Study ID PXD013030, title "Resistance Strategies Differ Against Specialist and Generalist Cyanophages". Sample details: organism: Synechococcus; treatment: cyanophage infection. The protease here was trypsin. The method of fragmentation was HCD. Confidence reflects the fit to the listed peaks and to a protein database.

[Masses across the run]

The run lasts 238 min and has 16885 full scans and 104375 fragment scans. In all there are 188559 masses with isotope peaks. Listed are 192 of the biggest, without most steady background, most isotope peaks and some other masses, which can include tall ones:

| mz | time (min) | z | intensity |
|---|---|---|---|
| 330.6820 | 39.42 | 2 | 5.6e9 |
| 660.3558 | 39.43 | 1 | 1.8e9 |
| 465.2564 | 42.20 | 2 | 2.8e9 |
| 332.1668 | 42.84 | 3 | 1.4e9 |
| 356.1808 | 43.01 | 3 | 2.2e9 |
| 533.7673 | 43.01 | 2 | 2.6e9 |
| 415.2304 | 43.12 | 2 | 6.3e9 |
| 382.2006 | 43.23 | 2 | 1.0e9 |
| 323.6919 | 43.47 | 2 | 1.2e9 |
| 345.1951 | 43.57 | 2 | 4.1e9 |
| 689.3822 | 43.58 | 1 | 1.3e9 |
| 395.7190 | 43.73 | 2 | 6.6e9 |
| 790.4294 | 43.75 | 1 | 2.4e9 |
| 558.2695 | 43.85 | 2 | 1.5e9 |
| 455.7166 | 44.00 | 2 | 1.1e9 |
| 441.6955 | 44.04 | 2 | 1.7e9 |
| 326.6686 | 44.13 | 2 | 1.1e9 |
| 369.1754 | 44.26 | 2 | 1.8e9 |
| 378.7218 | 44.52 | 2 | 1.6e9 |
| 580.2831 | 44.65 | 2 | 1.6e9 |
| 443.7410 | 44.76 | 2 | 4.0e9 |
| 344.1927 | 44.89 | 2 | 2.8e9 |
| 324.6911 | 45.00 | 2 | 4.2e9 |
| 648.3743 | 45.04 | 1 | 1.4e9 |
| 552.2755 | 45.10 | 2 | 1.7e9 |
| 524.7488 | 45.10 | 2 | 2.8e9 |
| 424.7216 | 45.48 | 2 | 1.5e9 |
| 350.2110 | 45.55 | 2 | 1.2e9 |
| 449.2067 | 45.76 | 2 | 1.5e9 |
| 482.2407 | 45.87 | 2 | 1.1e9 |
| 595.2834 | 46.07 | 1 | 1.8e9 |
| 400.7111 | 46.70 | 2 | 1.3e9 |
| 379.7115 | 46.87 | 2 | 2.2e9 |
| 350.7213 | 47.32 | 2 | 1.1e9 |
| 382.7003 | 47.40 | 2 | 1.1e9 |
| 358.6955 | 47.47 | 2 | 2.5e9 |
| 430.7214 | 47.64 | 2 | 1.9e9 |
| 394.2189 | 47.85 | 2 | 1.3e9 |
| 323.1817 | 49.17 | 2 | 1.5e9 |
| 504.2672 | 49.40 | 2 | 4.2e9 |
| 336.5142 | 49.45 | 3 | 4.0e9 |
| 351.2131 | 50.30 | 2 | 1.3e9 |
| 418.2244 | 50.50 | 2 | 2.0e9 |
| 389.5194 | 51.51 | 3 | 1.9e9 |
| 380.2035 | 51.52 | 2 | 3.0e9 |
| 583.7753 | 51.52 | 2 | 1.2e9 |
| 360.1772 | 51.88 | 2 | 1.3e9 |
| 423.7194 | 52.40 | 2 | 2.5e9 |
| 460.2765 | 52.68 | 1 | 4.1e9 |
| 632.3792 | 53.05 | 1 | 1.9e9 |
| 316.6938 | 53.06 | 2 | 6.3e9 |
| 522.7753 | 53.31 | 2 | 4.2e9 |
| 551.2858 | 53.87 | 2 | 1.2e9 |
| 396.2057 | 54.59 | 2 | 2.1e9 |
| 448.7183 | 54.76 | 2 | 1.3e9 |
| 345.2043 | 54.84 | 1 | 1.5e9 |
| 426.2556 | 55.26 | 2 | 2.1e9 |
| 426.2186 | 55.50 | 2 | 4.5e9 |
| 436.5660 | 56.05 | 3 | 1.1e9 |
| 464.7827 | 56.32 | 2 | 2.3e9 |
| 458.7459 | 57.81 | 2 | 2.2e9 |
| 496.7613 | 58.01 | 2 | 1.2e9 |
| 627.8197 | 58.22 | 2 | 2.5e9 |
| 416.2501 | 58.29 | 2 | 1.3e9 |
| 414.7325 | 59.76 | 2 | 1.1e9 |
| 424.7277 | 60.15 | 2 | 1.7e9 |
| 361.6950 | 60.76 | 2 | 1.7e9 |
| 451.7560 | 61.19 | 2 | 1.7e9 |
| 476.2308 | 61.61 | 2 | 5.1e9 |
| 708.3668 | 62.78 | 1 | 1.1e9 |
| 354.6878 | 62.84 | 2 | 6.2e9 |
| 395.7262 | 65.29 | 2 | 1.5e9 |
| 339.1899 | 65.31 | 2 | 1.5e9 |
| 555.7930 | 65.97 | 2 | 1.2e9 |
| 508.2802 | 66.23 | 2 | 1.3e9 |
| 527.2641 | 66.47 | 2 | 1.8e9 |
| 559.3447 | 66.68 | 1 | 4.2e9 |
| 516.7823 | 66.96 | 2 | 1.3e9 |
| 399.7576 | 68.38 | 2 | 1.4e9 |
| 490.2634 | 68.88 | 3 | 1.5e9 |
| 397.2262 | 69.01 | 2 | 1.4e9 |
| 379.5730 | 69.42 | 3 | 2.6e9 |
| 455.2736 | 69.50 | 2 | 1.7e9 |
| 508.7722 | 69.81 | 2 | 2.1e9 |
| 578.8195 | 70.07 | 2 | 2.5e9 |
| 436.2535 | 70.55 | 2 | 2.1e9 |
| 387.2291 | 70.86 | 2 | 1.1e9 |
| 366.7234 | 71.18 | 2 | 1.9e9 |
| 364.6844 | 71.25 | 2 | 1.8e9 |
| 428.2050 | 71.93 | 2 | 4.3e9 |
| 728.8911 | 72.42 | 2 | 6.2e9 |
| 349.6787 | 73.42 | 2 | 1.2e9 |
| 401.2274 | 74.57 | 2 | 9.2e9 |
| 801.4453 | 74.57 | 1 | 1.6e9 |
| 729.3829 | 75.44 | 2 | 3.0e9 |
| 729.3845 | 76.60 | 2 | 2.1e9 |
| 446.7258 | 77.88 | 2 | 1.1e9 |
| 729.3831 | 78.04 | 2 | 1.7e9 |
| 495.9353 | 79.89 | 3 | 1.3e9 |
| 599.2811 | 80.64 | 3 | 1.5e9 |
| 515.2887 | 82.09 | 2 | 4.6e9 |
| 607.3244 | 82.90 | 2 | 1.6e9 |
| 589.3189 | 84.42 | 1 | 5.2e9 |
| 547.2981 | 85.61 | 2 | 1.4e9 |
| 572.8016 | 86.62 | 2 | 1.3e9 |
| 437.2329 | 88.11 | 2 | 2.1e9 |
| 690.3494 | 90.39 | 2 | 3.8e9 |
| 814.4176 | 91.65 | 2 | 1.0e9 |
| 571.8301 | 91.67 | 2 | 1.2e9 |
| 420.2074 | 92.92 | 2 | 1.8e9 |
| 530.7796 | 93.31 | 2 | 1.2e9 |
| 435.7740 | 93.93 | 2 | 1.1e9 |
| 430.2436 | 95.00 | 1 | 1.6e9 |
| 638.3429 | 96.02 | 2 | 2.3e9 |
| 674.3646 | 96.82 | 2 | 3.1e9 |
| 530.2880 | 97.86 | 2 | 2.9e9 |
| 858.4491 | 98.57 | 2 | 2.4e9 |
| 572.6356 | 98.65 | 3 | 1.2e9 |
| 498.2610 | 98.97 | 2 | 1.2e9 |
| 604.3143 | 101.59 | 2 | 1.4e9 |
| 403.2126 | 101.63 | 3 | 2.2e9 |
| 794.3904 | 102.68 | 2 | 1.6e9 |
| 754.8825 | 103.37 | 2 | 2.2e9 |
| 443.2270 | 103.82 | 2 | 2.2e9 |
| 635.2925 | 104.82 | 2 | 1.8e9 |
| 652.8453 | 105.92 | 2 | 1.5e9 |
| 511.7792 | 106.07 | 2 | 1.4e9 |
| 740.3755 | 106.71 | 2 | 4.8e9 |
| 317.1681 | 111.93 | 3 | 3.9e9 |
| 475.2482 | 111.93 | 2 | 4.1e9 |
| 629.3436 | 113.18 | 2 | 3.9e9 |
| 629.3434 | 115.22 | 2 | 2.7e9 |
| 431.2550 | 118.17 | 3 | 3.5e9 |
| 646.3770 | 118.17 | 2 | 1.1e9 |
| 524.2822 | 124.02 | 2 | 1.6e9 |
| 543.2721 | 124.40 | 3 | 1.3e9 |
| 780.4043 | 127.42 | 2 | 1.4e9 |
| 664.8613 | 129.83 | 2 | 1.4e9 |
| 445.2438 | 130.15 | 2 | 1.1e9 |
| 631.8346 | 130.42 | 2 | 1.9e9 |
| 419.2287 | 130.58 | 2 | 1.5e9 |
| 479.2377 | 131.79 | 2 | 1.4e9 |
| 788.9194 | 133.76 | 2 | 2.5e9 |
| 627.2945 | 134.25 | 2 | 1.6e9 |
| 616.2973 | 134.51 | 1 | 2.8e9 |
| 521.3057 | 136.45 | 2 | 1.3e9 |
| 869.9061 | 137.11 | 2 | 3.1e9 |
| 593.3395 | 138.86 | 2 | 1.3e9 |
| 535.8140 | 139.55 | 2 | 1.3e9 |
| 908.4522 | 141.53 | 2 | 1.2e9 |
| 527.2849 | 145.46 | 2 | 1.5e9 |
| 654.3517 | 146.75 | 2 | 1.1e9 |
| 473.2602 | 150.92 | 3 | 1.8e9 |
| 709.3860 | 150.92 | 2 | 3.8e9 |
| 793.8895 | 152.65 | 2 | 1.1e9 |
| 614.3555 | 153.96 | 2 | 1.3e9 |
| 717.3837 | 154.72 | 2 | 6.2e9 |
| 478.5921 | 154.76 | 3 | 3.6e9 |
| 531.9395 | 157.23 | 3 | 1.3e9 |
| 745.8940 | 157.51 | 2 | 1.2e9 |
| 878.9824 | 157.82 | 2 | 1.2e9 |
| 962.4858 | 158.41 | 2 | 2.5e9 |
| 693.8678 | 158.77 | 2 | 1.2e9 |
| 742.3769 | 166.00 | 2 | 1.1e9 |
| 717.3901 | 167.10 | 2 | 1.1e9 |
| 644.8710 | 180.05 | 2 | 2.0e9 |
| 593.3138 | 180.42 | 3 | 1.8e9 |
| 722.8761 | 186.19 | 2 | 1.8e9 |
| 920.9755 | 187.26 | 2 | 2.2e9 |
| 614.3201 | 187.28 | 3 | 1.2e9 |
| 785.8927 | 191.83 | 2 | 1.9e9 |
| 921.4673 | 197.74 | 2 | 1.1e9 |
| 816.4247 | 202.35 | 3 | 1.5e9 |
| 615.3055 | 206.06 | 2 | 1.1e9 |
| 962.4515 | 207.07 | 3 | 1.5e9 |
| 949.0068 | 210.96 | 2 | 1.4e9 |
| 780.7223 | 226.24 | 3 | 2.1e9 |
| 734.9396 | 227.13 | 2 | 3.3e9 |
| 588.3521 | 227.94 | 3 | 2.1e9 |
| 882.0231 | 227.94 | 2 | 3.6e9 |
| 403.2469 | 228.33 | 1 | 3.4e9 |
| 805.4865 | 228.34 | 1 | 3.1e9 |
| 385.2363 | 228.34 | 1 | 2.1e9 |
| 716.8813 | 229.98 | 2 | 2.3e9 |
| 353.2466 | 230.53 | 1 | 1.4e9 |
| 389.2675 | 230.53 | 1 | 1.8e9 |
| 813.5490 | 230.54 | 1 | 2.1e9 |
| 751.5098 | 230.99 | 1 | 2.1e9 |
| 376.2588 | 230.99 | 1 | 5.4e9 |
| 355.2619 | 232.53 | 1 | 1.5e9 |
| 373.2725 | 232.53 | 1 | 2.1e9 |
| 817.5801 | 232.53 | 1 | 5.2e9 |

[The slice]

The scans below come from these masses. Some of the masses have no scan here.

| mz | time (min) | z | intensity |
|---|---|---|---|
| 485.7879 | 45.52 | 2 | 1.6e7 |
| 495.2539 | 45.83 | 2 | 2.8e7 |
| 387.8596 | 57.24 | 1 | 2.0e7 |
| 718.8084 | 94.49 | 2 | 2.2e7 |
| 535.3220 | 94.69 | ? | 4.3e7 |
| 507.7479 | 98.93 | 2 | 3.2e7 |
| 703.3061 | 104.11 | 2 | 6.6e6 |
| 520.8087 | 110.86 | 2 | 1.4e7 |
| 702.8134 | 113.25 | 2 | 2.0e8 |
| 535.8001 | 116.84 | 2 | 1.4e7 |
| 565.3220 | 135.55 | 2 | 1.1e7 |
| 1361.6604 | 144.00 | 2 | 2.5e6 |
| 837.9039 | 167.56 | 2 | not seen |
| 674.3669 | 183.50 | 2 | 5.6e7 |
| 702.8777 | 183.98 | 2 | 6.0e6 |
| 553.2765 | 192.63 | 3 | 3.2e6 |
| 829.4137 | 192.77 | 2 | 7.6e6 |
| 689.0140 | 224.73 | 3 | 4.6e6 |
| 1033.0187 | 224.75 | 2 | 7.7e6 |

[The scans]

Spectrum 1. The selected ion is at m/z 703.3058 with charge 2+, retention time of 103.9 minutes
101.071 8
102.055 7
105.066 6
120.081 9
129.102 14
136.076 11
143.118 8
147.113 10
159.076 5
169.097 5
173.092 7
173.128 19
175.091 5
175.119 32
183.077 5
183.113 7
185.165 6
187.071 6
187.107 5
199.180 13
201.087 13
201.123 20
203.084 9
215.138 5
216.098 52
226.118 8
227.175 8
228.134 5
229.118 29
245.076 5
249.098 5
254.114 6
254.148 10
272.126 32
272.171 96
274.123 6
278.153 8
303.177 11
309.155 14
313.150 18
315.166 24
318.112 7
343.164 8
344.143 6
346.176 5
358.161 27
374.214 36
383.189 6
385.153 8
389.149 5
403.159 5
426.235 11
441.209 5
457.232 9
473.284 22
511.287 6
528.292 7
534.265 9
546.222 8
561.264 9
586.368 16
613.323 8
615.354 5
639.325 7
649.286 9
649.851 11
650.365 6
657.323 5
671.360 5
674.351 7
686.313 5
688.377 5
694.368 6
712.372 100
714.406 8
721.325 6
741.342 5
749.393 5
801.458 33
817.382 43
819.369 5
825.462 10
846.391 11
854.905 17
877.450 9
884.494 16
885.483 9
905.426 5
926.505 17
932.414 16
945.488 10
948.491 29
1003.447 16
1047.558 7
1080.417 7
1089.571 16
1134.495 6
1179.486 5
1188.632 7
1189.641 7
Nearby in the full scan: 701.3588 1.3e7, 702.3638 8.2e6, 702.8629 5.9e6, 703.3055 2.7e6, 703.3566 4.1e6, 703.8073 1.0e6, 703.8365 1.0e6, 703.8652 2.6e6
Peaks accounted for:
175.119 y1 +R
272.171 y2 +P
534.265 y4 +FD
649.286 y5 +N[Deamidated]
817.382 y7 +PA
932.414 y8 +D
1003.447 y9 +A
1134.495 y10 +M
201.087 b2 +EA
272.126 b3 +A
403.159 b4 +M
183.077 b2-H2O
254.114 b3-H2O
385.153 b4-H2O
102.055 a1
173.092 a2
274.123 internal AAM
318.112 internal MAD
389.149 internal AMAD
546.222 internal PAN[Deamidated]FD
120.081 F immonium
Possible identities:
- EAAMADPAN[Deamidated]FDPR (0.98)

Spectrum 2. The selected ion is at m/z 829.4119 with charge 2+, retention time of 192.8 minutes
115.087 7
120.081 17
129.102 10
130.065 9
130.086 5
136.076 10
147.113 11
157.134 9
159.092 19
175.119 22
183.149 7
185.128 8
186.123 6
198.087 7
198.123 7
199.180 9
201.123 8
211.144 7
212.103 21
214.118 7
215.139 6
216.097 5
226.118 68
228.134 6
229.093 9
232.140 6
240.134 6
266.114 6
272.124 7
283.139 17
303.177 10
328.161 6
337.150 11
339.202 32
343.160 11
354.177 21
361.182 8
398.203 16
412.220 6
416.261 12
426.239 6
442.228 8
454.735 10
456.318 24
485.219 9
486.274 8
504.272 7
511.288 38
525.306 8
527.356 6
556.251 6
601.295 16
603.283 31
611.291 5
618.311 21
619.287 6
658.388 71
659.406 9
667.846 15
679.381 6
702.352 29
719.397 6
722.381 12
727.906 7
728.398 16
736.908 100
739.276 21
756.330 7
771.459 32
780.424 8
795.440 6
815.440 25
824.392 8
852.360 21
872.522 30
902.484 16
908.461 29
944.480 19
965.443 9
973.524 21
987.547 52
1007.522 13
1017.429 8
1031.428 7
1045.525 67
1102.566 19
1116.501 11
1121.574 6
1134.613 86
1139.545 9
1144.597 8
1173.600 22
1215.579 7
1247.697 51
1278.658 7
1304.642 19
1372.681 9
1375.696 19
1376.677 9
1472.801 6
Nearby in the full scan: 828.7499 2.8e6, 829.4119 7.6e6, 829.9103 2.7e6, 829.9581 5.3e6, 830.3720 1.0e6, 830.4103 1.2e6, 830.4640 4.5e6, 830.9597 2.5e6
Peaks accounted for:
175.119 y1 +R
232.140 y2 +G
303.177 y3 +A
416.261 y4 +I
902.484 y9
973.524 y10 +A
1102.566 y11 +E
1173.600 y12 +A
1304.642 y13 +M
212.103 b2 +NP
283.139 b3 +A
354.177 b4 +A
485.219 b5 +M
556.251 b6 +A
756.330 b8 +EA
266.114 b3-NH3
337.150 b4-NH3
Possible identities:
- NPAAMAEAMGQAVIAGR (0.99)
Likely interfering peptide: VSPQLFDTLPLSSVR (2+), giving b4 412.220, b5 525.306, y6 658.388, y8 872.522, y9 987.547, y10 1134.613, y11 1247.697, y13 1472.801

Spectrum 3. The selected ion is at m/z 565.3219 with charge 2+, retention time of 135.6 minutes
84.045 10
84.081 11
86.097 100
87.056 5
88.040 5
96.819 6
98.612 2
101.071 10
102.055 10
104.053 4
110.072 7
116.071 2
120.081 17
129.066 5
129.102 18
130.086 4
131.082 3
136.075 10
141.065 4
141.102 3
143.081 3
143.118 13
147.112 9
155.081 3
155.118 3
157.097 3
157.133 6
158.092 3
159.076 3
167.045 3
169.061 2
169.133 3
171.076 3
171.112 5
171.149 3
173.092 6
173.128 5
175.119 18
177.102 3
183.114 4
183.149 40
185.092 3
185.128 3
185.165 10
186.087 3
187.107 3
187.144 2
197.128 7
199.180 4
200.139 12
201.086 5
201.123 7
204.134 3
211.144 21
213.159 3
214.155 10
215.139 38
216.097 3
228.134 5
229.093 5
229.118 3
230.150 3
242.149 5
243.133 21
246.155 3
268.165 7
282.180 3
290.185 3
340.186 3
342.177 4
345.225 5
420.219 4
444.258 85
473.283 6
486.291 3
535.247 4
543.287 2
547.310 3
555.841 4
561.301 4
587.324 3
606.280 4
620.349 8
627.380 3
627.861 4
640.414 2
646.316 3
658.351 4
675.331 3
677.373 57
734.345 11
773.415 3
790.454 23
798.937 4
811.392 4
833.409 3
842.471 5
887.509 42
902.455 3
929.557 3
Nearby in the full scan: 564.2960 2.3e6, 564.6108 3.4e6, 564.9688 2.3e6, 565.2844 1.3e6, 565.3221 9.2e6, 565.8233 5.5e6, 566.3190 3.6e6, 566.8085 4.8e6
Peaks accounted for:
175.119 y1 +R
246.155 y2 +A
345.225 y3 +V
473.283 y4 +Q
620.349 y5 +F
677.373 y6 +G
790.454 y7 +L
887.509 y8 +P
444.258 y8^2
243.133 b2 +LE
340.186 b3 +P
158.092 y1-NH3
215.139 a2
143.118 internal LG-CO
171.112 internal LG
183.149 internal PL-CO
200.139 internal QV-CO
211.144 internal PL
228.134 internal QV
268.165 internal PLG
84.045 E-H2O immonium
86.097 L/I immonium
101.071 Q immonium
102.055 E immonium
120.081 F immonium
Possible identities:
- LEPLGFQVAR (0.99)

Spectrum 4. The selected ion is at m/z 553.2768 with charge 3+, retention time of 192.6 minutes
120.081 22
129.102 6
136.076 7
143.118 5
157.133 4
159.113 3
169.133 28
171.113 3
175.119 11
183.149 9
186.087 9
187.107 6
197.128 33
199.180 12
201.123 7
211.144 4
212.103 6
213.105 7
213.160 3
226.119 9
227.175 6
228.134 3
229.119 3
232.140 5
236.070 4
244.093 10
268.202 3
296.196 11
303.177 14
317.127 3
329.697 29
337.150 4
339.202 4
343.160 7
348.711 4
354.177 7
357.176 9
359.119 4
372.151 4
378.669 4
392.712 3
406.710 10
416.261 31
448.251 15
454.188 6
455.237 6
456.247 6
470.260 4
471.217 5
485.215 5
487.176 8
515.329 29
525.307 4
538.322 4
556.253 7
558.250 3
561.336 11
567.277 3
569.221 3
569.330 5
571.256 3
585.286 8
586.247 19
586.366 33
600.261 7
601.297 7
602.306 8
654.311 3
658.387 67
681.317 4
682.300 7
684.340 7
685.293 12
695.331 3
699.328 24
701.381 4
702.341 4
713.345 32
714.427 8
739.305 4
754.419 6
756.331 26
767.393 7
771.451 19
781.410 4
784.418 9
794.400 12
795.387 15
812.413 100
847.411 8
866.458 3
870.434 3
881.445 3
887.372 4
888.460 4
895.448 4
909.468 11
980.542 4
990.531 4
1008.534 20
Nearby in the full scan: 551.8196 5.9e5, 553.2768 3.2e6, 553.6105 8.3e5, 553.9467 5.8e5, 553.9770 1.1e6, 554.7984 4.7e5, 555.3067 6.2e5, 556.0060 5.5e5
The same neutral mass as scan 2, at another charge and at about the same time. Shared peaks include that scan's b4, b5, b6, b8, y1, y2, y3 and y4.
Peaks accounted for:
175.119 y1 +R
232.140 y2 +G
303.177 y3 +A
416.261 y4 +I
515.329 y5 +V
586.366 y6 +A
714.427 y7 +Q
771.451 y8 +G
212.103 b2 +NP
354.177 b4 +AA
485.215 b5 +M
556.253 b6 +A
685.293 b7 +E
756.331 b8 +A
887.372 b9 +M
754.419 y8-NH3
337.150 b4-NH3
739.305 b8-NH3
317.127 internal MGQ
571.256 internal PAAMAE
Possible identities:
- NPAAMAEAMGQAVIAGR (0.99)

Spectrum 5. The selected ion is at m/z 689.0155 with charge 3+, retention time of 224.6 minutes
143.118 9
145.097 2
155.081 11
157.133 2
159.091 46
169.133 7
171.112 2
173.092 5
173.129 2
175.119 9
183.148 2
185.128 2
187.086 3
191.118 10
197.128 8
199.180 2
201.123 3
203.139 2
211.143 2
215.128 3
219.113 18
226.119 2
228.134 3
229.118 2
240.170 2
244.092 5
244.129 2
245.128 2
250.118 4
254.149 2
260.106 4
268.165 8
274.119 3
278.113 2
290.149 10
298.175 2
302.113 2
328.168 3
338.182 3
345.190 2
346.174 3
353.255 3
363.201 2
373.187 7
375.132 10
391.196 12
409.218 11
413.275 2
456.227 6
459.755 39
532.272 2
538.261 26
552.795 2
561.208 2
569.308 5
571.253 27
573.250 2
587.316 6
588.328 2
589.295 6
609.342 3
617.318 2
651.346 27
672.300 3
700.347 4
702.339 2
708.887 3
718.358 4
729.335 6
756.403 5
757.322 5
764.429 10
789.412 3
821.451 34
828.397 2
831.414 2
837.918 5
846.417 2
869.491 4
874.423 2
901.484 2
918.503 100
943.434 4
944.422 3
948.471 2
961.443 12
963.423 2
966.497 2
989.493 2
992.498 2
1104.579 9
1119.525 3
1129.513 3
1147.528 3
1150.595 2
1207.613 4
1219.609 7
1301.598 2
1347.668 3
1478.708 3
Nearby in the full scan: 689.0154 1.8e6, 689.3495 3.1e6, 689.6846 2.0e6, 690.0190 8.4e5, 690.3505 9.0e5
Peaks accounted for:
175.119 y1 +R
338.182 y2 +Y
409.218 y3 +A
538.261 y4 +E
651.346 y5 +I
764.429 y6 +L
821.451 y7 +G
918.503 y8 +P
459.755 y8^2
1104.579 y9 +W
552.795 y9^2
1219.609 y10 +D
1347.668 y11 +Q
1478.708 y12 +M
837.918 y14^2 +PV
219.113 b2 +FA
290.149 b3 +A
391.196 b4 +T
587.316 b6 +PV
718.358 b7 +M
846.417 b8 +Q
961.443 b9 +D
1147.528 b10 +W
1301.598 b12 +PG
901.484 y8-NH3
373.187 b4-H2O
569.308 b6-H2O
700.347 b7-H2O
943.434 b9-H2O
944.422 b9-NH3
1129.513 b10-H2O
191.118 a2
363.201 a4
1119.525 a10
143.118 internal GL-CO
145.097 internal AT-CO
155.081 internal PG
169.133 internal PV-CO
171.112 internal GL
173.092 internal AT
197.128 internal PV
226.119 internal AAT-H2O
244.092 internal QD
244.129 internal AAT
260.106 internal MQ
268.165 internal PGL
274.119 internal DW-CO
298.175 internal TPV
302.113 internal DW
328.168 internal PVM
375.132 internal MQD
456.227 internal PVMQ
561.208 internal MQDW
571.253 internal PVMQD
159.091 W immonium
Possible identities:
- FAATPVMQDWPGLIEAYR (0.90)

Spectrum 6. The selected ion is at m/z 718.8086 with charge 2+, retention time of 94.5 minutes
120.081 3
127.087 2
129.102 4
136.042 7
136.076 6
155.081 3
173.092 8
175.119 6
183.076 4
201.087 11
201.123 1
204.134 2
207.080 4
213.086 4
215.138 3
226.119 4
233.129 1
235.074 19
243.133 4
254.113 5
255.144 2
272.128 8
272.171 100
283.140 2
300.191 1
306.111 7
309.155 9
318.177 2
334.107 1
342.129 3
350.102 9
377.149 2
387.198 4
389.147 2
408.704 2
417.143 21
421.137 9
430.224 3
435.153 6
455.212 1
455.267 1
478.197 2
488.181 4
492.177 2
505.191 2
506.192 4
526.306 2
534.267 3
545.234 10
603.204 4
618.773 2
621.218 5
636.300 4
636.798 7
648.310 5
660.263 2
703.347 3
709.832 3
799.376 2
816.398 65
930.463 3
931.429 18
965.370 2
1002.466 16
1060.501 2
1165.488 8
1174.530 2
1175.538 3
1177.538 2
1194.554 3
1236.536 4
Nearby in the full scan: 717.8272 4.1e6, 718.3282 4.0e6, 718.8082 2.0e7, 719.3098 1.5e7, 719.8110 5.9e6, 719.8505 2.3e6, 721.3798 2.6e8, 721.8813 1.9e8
Relative to scan 1, the neutral mass is about 31.01 Da heavier. Shared peaks include that scan's b2, b3, y1, y2 and y4. Shifted by that mass: that scan's y10 to 1165.488.
Peaks accounted for:
175.119 y1 +R
272.171 y2 +P
387.198 y3 +D
534.267 y4 +F
648.310 y5 +N
816.398 y7 +PA
408.704 y7^2
931.429 y8 +D
1002.466 y9 +A
1165.488 y10 +M[Dioxidation]
1236.536 y11 +A
618.773 y11^2
201.087 b2 +EA
272.128 b3 +A
435.153 b4 +M[Dioxidation]
506.192 b5 +A
621.218 b6 +D
255.144 y2-NH3
799.376 y7-NH3
183.076 b2-H2O
254.113 b3-H2O
417.143 b4-H2O
488.181 b5-H2O
603.204 b6-H2O
173.092 a2
478.197 a5
207.080 internal AM[Dioxidation]-CO
213.086 internal DP
235.074 internal AM[Dioxidation]
283.140 internal PAN
306.111 internal AAM[Dioxidation]
350.102 internal M[Dioxidation]AD
377.149 internal AAM[Dioxidation]A
421.137 internal AM[Dioxidation]AD
545.234 internal PANFD
120.081 F immonium
Possible identities:
- EAAM[Dioxidation]ADPANFDPR (0.90)

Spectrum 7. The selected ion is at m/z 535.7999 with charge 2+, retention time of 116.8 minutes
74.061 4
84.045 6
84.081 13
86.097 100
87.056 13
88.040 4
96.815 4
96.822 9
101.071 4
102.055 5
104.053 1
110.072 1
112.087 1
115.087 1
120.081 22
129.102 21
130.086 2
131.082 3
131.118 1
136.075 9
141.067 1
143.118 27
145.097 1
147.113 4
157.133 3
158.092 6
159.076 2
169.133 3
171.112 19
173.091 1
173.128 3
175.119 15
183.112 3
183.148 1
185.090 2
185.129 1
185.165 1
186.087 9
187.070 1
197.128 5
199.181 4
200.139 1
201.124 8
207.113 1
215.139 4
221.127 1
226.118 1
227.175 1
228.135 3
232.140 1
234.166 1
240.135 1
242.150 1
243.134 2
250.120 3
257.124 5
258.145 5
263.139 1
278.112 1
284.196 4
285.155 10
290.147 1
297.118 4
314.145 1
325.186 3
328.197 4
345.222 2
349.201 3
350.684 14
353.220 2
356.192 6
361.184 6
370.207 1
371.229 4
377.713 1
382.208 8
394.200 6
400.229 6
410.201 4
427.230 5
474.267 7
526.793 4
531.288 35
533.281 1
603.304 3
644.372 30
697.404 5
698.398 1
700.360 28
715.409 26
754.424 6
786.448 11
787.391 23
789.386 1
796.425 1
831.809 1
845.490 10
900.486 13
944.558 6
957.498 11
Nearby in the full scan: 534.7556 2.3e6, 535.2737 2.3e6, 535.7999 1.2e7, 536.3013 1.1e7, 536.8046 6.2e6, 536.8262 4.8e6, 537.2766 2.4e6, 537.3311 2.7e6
Peaks accounted for:
175.119 y1 +R
361.184 y3 +GE
474.267 y4 +L
531.288 y5 +G
644.372 y6 +L
715.409 y7 +A
786.448 y8 +A
900.486 y9 +N
171.112 b2 +GL
285.155 b3 +N
356.192 b4 +A
427.230 b5 +A
158.092 y1-NH3
697.404 y7-H2O
349.201 y7-H2O^2
410.201 b5-NH3
143.118 a2
328.197 a4
526.793 precursor-H2O^2
157.133 internal AL-CO
159.076 internal GE-CO
185.129 internal AL
186.087 internal NA
187.070 internal GE
200.139 internal LN-CO
228.135 internal LN
242.150 internal ALG
257.124 internal NAA
284.196 internal LGL
370.207 internal LNAA
84.045 E-H2O immonium
86.097 L/I immonium
87.056 N immonium
102.055 E immonium
112.087 R-NH3 immonium
Possible identities:
- GLNAALGLGER (0.99)

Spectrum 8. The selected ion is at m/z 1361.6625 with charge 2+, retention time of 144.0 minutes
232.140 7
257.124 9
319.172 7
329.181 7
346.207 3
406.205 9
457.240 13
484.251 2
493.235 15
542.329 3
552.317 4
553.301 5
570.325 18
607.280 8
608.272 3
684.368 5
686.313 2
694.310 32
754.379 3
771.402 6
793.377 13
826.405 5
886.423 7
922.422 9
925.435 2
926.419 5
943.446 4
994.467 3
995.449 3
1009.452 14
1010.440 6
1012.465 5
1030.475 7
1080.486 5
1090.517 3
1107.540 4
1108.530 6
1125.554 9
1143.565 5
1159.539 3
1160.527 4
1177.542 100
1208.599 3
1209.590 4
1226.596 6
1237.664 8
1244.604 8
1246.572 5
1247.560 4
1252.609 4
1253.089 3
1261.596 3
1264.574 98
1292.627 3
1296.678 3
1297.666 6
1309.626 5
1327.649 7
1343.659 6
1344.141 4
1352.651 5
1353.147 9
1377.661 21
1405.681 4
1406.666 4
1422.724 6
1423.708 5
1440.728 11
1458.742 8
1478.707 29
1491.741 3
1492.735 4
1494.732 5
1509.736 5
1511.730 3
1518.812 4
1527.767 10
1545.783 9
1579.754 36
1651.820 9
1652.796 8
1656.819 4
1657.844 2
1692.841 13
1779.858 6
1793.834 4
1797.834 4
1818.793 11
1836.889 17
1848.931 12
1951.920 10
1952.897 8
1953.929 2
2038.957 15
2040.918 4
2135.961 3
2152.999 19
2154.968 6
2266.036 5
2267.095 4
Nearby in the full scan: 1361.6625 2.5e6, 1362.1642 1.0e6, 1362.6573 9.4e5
Peaks accounted for:
232.140 y2 +GR
319.172 y3 +S
406.205 y4 +S
493.235 y5 +S
607.280 y6 +N
694.310 y7 +S
793.377 y8 +V
922.422 y9 +E
1009.452 y10 +S
1080.486 y11 +A
1177.542 y12 +P
1264.574 y13 +S
1377.661 y14 +L
1478.707 y15 +T
1579.754 y16 +T
1692.841 y17 +L
1779.858 y18 +S
1836.889 y19 +G
1951.920 y20 +D
2038.957 y21 +S
2152.999 y22 +N
1261.596 y25^2 +QQL
329.181 b3 +SIQ
457.240 b4 +Q
570.325 b5 +L
684.368 b6 +N
771.402 b7 +S
886.423 b8 +D
943.446 b9 +G
1030.475 b10 +S
1143.565 b11 +L
1244.604 b12 +T
1458.742 b14 +TL
1545.783 b15 +S
1159.539 y12-H2O
1160.527 y12-NH3
1246.572 y13-H2O
1247.560 y13-NH3
2135.961 y22-NH3
1253.089 y25-NH3^2
1309.626 y26-NH3^2
552.317 b5-H2O
553.301 b5-NH3
754.379 b7-NH3
925.435 b9-H2O
926.419 b9-NH3
1012.465 b10-H2O
1125.554 b11-H2O
1226.596 b12-H2O
1327.649 b13-H2O
1440.728 b14-H2O
1527.767 b15-H2O
542.329 a5
1352.651 precursor-H2O^2
1353.147 precursor-NH3^2
257.124 internal QQ
484.251 internal QQLN
Possible identities:
- SIQQLNSDGSLTTLSPASEVSNSSSGR (0.99)

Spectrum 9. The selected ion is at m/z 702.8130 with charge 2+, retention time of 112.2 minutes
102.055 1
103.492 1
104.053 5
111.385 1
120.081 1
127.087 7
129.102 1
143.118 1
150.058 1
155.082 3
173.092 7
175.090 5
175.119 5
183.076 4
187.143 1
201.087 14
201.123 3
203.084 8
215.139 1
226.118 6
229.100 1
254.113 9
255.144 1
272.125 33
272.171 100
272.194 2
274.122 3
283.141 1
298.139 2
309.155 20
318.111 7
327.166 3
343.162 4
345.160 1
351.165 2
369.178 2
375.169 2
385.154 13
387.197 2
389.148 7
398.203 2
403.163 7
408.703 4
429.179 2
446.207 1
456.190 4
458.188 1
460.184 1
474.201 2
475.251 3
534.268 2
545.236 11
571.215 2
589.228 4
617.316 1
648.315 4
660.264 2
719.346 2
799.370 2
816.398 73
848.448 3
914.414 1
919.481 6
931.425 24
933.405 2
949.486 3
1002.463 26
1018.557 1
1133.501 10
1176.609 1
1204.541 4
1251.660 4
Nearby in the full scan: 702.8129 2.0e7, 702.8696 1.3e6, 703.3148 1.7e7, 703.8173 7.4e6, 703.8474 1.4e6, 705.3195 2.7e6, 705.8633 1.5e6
Against scan 1, this peptide measures about 0.99 Da lighter. Shared peaks include scan 1's b2, b3, b4, y1, y2 and y4. Shifted by that mass: scan 1's y5 to 648.315, y7 to 816.398, y8 to 931.425, y9 to 1002.463, y10 to 1133.501.
Peaks accounted for:
175.119 y1 +R
272.171 y2 +P
387.197 y3 +D
534.268 y4 +F
648.315 y5 +N
719.346 y6 +A
816.398 y7 +P
408.703 y7^2
931.425 y8 +D
1002.463 y9 +A
1133.501 y10 +M
1204.541 y11 +A
201.087 b2 +EA
272.125 b3 +A
403.163 b4 +M
474.201 b5 +A
589.228 b6 +D
255.144 y2-NH3
799.370 y7-NH3
183.076 b2-H2O
254.113 b3-H2O
385.154 b4-H2O
456.190 b5-H2O
571.215 b6-H2O
102.055 a1
173.092 a2
375.169 a4
446.207 a5
175.090 internal AM-CO
203.084 internal AM
274.122 internal AAM
283.141 internal PAN
318.111 internal MAD
345.160 internal AAMA
389.148 internal AMAD
545.236 internal PANFD
104.053 M immonium
120.081 F immonium
Possible identities:
- EAAMADPANFDPR (0.99)

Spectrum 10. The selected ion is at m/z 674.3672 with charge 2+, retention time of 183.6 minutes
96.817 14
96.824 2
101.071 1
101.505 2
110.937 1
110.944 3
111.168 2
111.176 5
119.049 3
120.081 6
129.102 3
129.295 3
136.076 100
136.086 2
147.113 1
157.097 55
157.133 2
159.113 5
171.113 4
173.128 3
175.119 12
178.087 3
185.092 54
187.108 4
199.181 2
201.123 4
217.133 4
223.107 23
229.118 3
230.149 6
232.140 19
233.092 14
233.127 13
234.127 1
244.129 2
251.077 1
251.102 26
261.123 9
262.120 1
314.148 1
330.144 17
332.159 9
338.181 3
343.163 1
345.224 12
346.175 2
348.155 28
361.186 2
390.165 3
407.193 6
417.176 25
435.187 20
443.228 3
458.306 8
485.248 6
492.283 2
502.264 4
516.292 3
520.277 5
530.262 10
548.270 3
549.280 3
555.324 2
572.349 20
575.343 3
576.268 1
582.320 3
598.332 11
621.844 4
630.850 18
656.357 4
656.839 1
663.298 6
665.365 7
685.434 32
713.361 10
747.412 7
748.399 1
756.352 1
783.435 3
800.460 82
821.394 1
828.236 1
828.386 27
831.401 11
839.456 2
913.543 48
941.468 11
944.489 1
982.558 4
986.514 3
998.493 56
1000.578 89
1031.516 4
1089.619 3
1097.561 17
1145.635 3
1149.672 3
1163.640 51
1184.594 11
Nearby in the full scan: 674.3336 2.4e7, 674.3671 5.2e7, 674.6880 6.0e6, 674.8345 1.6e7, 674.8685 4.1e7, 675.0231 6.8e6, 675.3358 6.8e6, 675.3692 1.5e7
Peaks accounted for:
175.119 y1 +R
232.140 y2 +G
345.224 y3 +L
458.306 y4 +L
572.349 y5 +N
685.434 y6 +L
800.460 y7 +D
913.543 y8 +I
1000.578 y9 +S
1163.640 y10 +Y
582.320 y10^2
630.850 y11^2 +P
185.092 b2 +SP
348.155 b3 +Y
435.187 b4 +S
548.270 b5 +I
663.298 b6 +D
555.324 y5-NH3
783.435 y7-NH3
982.558 y9-H2O
492.283 y9-NH3^2
1145.635 y10-H2O
621.844 y11-H2O^2
330.144 b3-H2O
417.176 b4-H2O
530.262 b5-H2O
157.097 a2
407.193 a4
520.277 a5
665.365 precursor-H2O^2
171.113 internal LG
173.128 internal SI-CO
201.123 internal SI
223.107 internal YS-CO
229.118 internal ID
233.092 internal YS-H2O
233.127 internal PY-CO
251.102 internal YS
261.123 internal PY
343.163 internal DLN
576.268 internal PYSID
136.076 Y immonium
Possible identities:
- SPYSIDLNLLGR (0.99)

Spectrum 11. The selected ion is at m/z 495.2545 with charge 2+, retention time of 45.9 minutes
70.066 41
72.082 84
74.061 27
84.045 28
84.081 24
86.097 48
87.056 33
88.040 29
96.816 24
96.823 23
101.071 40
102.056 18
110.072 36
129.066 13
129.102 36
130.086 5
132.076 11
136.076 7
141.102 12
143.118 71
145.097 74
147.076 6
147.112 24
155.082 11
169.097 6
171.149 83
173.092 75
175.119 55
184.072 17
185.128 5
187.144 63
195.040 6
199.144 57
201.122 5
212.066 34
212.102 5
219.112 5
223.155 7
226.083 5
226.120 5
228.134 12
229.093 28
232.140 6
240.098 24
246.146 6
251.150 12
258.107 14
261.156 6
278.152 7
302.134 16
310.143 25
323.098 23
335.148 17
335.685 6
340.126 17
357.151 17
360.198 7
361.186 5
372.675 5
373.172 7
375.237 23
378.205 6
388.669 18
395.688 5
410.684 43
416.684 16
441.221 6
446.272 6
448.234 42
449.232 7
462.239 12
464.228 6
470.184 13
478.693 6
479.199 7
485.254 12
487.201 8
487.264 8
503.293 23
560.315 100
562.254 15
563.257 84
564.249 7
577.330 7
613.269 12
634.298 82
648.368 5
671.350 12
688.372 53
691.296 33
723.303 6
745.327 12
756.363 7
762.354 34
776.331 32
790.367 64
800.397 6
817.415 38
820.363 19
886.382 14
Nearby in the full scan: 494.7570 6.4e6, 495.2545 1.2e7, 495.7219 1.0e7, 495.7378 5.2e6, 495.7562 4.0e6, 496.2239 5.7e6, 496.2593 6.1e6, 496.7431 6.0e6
Peaks accounted for:
175.119 y1 +R
375.237 y3 +SL
446.272 y4 +A
503.293 y5 +G
560.315 y6 +G
688.372 y7 +Q
817.415 y8 +E
173.092 b2 +TA
302.134 b3 +E
671.350 y7-NH3
335.685 y7-H2O^2
800.397 y8-NH3
155.082 b2-H2O
470.184 b5-NH3
74.061 a1
145.097 a2
84.045 E-H2O immonium
86.097 L/I immonium
101.071 Q immonium
102.056 E immonium
Possible identities:
- TAEQGGASLR (0.99)
Likely interfering peptide: NNQADLC[Carbamidomethyl]R (2+), giving b2 229.093, y2 335.148, b3 357.151, y3 448.234, y4 563.257, y5 634.298, y6 762.354

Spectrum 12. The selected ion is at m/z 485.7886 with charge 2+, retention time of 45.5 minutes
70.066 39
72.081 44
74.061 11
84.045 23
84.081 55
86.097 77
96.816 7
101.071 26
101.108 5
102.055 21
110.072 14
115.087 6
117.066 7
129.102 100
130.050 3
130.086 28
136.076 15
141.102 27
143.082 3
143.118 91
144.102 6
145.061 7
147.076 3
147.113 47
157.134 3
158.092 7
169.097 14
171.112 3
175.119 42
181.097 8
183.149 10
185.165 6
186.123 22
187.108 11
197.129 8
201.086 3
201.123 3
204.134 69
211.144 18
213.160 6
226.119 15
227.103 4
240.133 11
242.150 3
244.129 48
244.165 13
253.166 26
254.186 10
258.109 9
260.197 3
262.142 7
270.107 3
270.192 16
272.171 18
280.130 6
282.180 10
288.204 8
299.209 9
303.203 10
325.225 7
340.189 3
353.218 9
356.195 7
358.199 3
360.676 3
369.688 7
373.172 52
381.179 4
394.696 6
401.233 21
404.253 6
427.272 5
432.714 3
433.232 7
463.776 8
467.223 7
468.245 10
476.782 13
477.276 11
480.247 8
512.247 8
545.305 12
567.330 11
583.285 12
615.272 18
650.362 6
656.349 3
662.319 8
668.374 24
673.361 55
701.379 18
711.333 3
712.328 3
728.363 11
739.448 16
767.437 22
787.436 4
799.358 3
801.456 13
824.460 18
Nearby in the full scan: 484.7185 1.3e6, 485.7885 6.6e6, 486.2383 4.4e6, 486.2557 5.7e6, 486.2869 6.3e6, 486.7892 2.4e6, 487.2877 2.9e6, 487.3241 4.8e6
Peaks accounted for:
147.113 y1 +K
204.134 y2 +G
303.203 y3 +V
404.253 y4 +T
701.379 y7 +PAE
270.192 b2 +IR
567.330 b5 +PAE
668.374 b6 +T
767.437 b7 +V
824.460 b8 +G
129.102 y1-H2O
130.086 y1-NH3
186.123 y2-H2O
187.108 y2-NH3
253.166 b2-NH3
650.362 b6-H2O
739.448 a7
476.782 precursor-H2O^2
477.276 precursor-NH3^2
70.066 P immonium
72.081 V immonium
74.061 T immonium
84.045 E-H2O immonium
84.081 K-NH3 immonium
86.097 L/I immonium
101.108 K immonium
102.055 E immonium
Possible identities:
- IRPAETVGK (0.99)

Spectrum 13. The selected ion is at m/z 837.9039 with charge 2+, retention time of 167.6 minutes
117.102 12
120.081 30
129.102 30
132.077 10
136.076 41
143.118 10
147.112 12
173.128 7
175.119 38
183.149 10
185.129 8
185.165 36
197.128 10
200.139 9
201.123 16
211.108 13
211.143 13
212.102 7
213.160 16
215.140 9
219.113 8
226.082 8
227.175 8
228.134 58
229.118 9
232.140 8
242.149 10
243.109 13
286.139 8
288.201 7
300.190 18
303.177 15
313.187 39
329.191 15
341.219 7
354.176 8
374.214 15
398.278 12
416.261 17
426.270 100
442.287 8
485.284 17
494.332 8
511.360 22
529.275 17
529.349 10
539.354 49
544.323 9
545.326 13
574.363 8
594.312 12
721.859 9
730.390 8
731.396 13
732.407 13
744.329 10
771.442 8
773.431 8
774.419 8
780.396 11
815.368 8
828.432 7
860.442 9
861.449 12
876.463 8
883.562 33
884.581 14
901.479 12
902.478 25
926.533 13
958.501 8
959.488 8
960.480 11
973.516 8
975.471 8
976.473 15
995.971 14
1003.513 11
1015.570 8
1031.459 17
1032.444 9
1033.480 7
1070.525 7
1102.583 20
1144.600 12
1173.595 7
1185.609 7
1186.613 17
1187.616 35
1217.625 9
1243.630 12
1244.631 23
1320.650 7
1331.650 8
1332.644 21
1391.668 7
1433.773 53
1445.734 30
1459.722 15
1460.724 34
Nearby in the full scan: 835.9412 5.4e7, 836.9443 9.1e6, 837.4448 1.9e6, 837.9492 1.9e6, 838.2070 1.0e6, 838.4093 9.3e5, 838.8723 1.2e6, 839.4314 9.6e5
Peaks accounted for:
175.119 y1 +R
232.140 y2 +G
303.177 y3 +A
416.261 y4 +I
771.442 y8
902.478 y9 +M
973.516 y10 +A
1102.583 y11 +E
1173.595 y12 +A
1320.650 y13 +M[Oxidation]
1391.668 y14 +A
780.396 y16^2 +PA
212.102 b2 +NP
354.176 b4 +AA
Possible identities:
- NPAAM[Oxidation]AEAMGQAVIAGR at M+1 (0.90)

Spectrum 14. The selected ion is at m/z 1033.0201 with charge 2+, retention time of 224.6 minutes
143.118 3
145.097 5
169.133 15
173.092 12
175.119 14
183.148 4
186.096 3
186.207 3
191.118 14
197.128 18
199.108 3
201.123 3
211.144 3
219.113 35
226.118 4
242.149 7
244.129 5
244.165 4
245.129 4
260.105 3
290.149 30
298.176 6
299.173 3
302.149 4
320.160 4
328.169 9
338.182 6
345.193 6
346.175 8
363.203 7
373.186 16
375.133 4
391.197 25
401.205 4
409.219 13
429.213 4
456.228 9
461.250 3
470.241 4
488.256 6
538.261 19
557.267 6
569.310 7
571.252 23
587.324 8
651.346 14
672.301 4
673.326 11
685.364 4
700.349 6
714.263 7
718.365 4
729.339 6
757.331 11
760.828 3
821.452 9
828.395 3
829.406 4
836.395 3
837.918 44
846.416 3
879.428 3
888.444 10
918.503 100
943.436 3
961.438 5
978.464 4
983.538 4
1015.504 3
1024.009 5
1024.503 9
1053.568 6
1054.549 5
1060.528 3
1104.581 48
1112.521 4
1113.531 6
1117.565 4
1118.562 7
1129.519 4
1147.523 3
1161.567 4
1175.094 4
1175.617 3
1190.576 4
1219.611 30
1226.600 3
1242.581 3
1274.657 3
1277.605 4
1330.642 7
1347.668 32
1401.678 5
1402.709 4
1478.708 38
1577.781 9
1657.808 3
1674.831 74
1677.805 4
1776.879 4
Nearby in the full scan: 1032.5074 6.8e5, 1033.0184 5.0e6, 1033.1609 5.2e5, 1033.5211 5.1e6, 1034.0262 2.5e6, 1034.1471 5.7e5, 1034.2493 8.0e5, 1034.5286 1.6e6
Same neutral mass as scan 5, in a different charge state and at about the same time. Recurring here: scan 5's y5, y7, y8, y9, y10, y11, y12 and y14^2.
Peaks accounted for:
175.119 y1 +R
338.182 y2 +Y
409.219 y3 +A
538.261 y4 +E
651.346 y5 +I
821.452 y7 +GL
918.503 y8 +P
1104.581 y9 +W
1219.611 y10 +D
1347.668 y11 +Q
1478.708 y12 +M
1577.781 y13 +V
1674.831 y14 +P
837.918 y14^2
888.444 y15^2 +T
219.113 b2 +FA
290.149 b3 +A
391.197 b4 +T
587.324 b6 +PV
718.365 b7 +M
846.416 b8 +Q
961.438 b9 +D
1147.523 b10 +W
1330.642 y11-NH3
1657.808 y14-NH3
373.186 b4-H2O
470.241 b5-H2O
569.310 b6-H2O
700.349 b7-H2O
943.436 b9-H2O
1129.519 b10-H2O
191.118 a2
363.203 a4
1024.009 precursor-H2O^2
1024.503 precursor-NH3^2
145.097 internal AT-CO
169.133 internal PV-CO
173.092 internal AT
197.128 internal PV
199.108 internal TP
226.118 internal AAT-H2O
244.129 internal AAT
260.105 internal MQ
298.176 internal TPV
328.169 internal PVM
375.133 internal MQD
429.213 internal TPVM
456.228 internal PVMQ
571.252 internal PVMQD
757.331 internal PVMQDW
Possible identities:
- FAATPVMQDWPGLIEAYR (0.90)

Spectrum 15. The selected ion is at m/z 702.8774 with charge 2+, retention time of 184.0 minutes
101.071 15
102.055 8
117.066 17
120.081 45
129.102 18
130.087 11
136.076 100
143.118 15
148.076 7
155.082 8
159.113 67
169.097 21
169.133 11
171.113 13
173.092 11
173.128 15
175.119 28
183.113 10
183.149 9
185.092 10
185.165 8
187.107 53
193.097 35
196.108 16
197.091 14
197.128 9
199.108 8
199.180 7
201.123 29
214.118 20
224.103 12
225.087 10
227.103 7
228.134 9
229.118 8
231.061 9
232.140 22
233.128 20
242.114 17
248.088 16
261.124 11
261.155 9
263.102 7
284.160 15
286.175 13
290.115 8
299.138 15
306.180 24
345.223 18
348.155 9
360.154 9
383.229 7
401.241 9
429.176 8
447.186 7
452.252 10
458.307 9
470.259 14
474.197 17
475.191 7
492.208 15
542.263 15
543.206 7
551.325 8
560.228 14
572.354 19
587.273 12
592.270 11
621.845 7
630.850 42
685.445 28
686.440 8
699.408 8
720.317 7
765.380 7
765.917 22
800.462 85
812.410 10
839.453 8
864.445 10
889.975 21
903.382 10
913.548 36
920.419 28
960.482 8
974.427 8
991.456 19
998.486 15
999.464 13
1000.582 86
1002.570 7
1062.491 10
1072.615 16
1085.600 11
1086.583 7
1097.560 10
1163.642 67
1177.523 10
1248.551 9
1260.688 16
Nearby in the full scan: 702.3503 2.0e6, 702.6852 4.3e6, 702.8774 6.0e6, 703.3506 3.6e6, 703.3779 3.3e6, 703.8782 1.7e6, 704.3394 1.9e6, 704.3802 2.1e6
Relative to scan 10, this peptide measures about 57.02 Da heavier. The peaks in common include that scan's y3, y4, y5, y7, y8, y9, y10 and y11^2. Moved by the same mass: scan 10's b2 to 242.114, b4 to 492.208, b6 to 720.317.
Peaks accounted for:
175.119 y1 +R
232.140 y2 +G
345.223 y3 +L
458.307 y4 +L
572.354 y5 +N
800.462 y7 +DL
913.548 y8 +I
1000.582 y9 +S
1163.642 y10 +Y
1260.688 y11 +P
630.850 y11^2
242.114 b2 +[Carbamidomethyl]-SP
492.208 b4 +YS
720.317 b6 +ID
621.845 y11-H2O^2
224.103 b2-H2O
474.197 b4-H2O
117.066 a1
214.118 a2
348.155 internal PYS
136.076 Y immonium
Possible identities:
- [Carbamidomethyl]-SPYSIDLNLLGR (0.85)

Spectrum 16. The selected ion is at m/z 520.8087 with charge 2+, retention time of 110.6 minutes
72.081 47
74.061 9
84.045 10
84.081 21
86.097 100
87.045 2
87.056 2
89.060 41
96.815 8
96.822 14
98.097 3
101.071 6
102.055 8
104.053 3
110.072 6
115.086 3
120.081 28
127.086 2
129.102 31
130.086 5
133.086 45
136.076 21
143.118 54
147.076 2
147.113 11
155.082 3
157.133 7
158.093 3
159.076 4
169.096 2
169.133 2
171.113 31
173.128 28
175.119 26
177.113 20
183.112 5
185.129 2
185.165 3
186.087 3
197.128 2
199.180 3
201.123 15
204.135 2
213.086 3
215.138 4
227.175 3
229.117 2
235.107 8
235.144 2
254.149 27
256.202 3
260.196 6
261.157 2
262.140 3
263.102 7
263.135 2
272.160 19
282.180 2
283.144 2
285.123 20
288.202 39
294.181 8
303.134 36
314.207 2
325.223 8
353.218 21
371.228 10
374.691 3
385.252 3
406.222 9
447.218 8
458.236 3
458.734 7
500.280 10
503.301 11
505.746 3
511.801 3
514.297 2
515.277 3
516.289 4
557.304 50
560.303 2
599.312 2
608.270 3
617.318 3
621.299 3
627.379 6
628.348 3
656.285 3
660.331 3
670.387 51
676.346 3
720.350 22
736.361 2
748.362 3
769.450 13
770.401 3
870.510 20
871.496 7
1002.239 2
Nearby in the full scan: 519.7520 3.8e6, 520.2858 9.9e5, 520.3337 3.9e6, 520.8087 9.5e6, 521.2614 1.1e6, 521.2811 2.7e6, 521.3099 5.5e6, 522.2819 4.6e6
Peaks accounted for:
175.119 y1 +R
288.202 y2 +L
500.280 y4 +PD
557.304 y5 +G
670.387 y6 +I
769.450 y7 +V
870.510 y8 +T
171.113 b2 +AV
272.160 b3 +T
371.228 b4 +V
158.093 y1-NH3
254.149 b3-H2O
353.218 b4-H2O
143.118 a2
511.801 precursor-H2O^2
127.086 internal GP-CO
155.082 internal GP
173.128 internal VT-CO
183.112 internal VT-H2O
201.123 internal VT
213.086 internal PD
229.117 internal DL
314.207 internal TVI
72.081 V immonium
74.061 T immonium
86.097 L/I immonium
Possible identities:
- AVTVIGPDLR (0.99)

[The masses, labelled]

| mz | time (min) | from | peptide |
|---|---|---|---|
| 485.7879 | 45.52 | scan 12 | IRPAETVGK |
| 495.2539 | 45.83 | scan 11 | TAEQGGASLR |
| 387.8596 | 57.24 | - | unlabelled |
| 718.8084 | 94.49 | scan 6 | EAAM[Dioxidation]ADPANFDPR |
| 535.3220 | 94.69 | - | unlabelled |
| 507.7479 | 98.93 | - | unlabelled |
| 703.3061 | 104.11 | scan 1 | EAAMADPAN[Deamidated]FDPR |
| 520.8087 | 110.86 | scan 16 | AVTVIGPDLR |
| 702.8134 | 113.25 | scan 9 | EAAMADPANFDPR |
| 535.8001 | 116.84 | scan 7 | GLNAALGLGER |
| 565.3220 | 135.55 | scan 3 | LEPLGFQVAR |
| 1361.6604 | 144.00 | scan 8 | SIQQLNSDGSLTTLSPASEVSNSSSGR |
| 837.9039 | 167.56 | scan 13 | NPAAM[Oxidation]AEAMGQAVIAGR at M+1 |
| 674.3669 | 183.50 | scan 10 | SPYSIDLNLLGR |
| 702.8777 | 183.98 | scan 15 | [Carbamidomethyl]-SPYSIDLNLLGR |
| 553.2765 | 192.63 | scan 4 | NPAAMAEAMGQAVIAGR |
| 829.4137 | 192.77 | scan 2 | NPAAMAEAMGQAVIAGR |
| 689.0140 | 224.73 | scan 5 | FAATPVMQDWPGLIEAYR |
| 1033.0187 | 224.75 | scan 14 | FAATPVMQDWPGLIEAYR |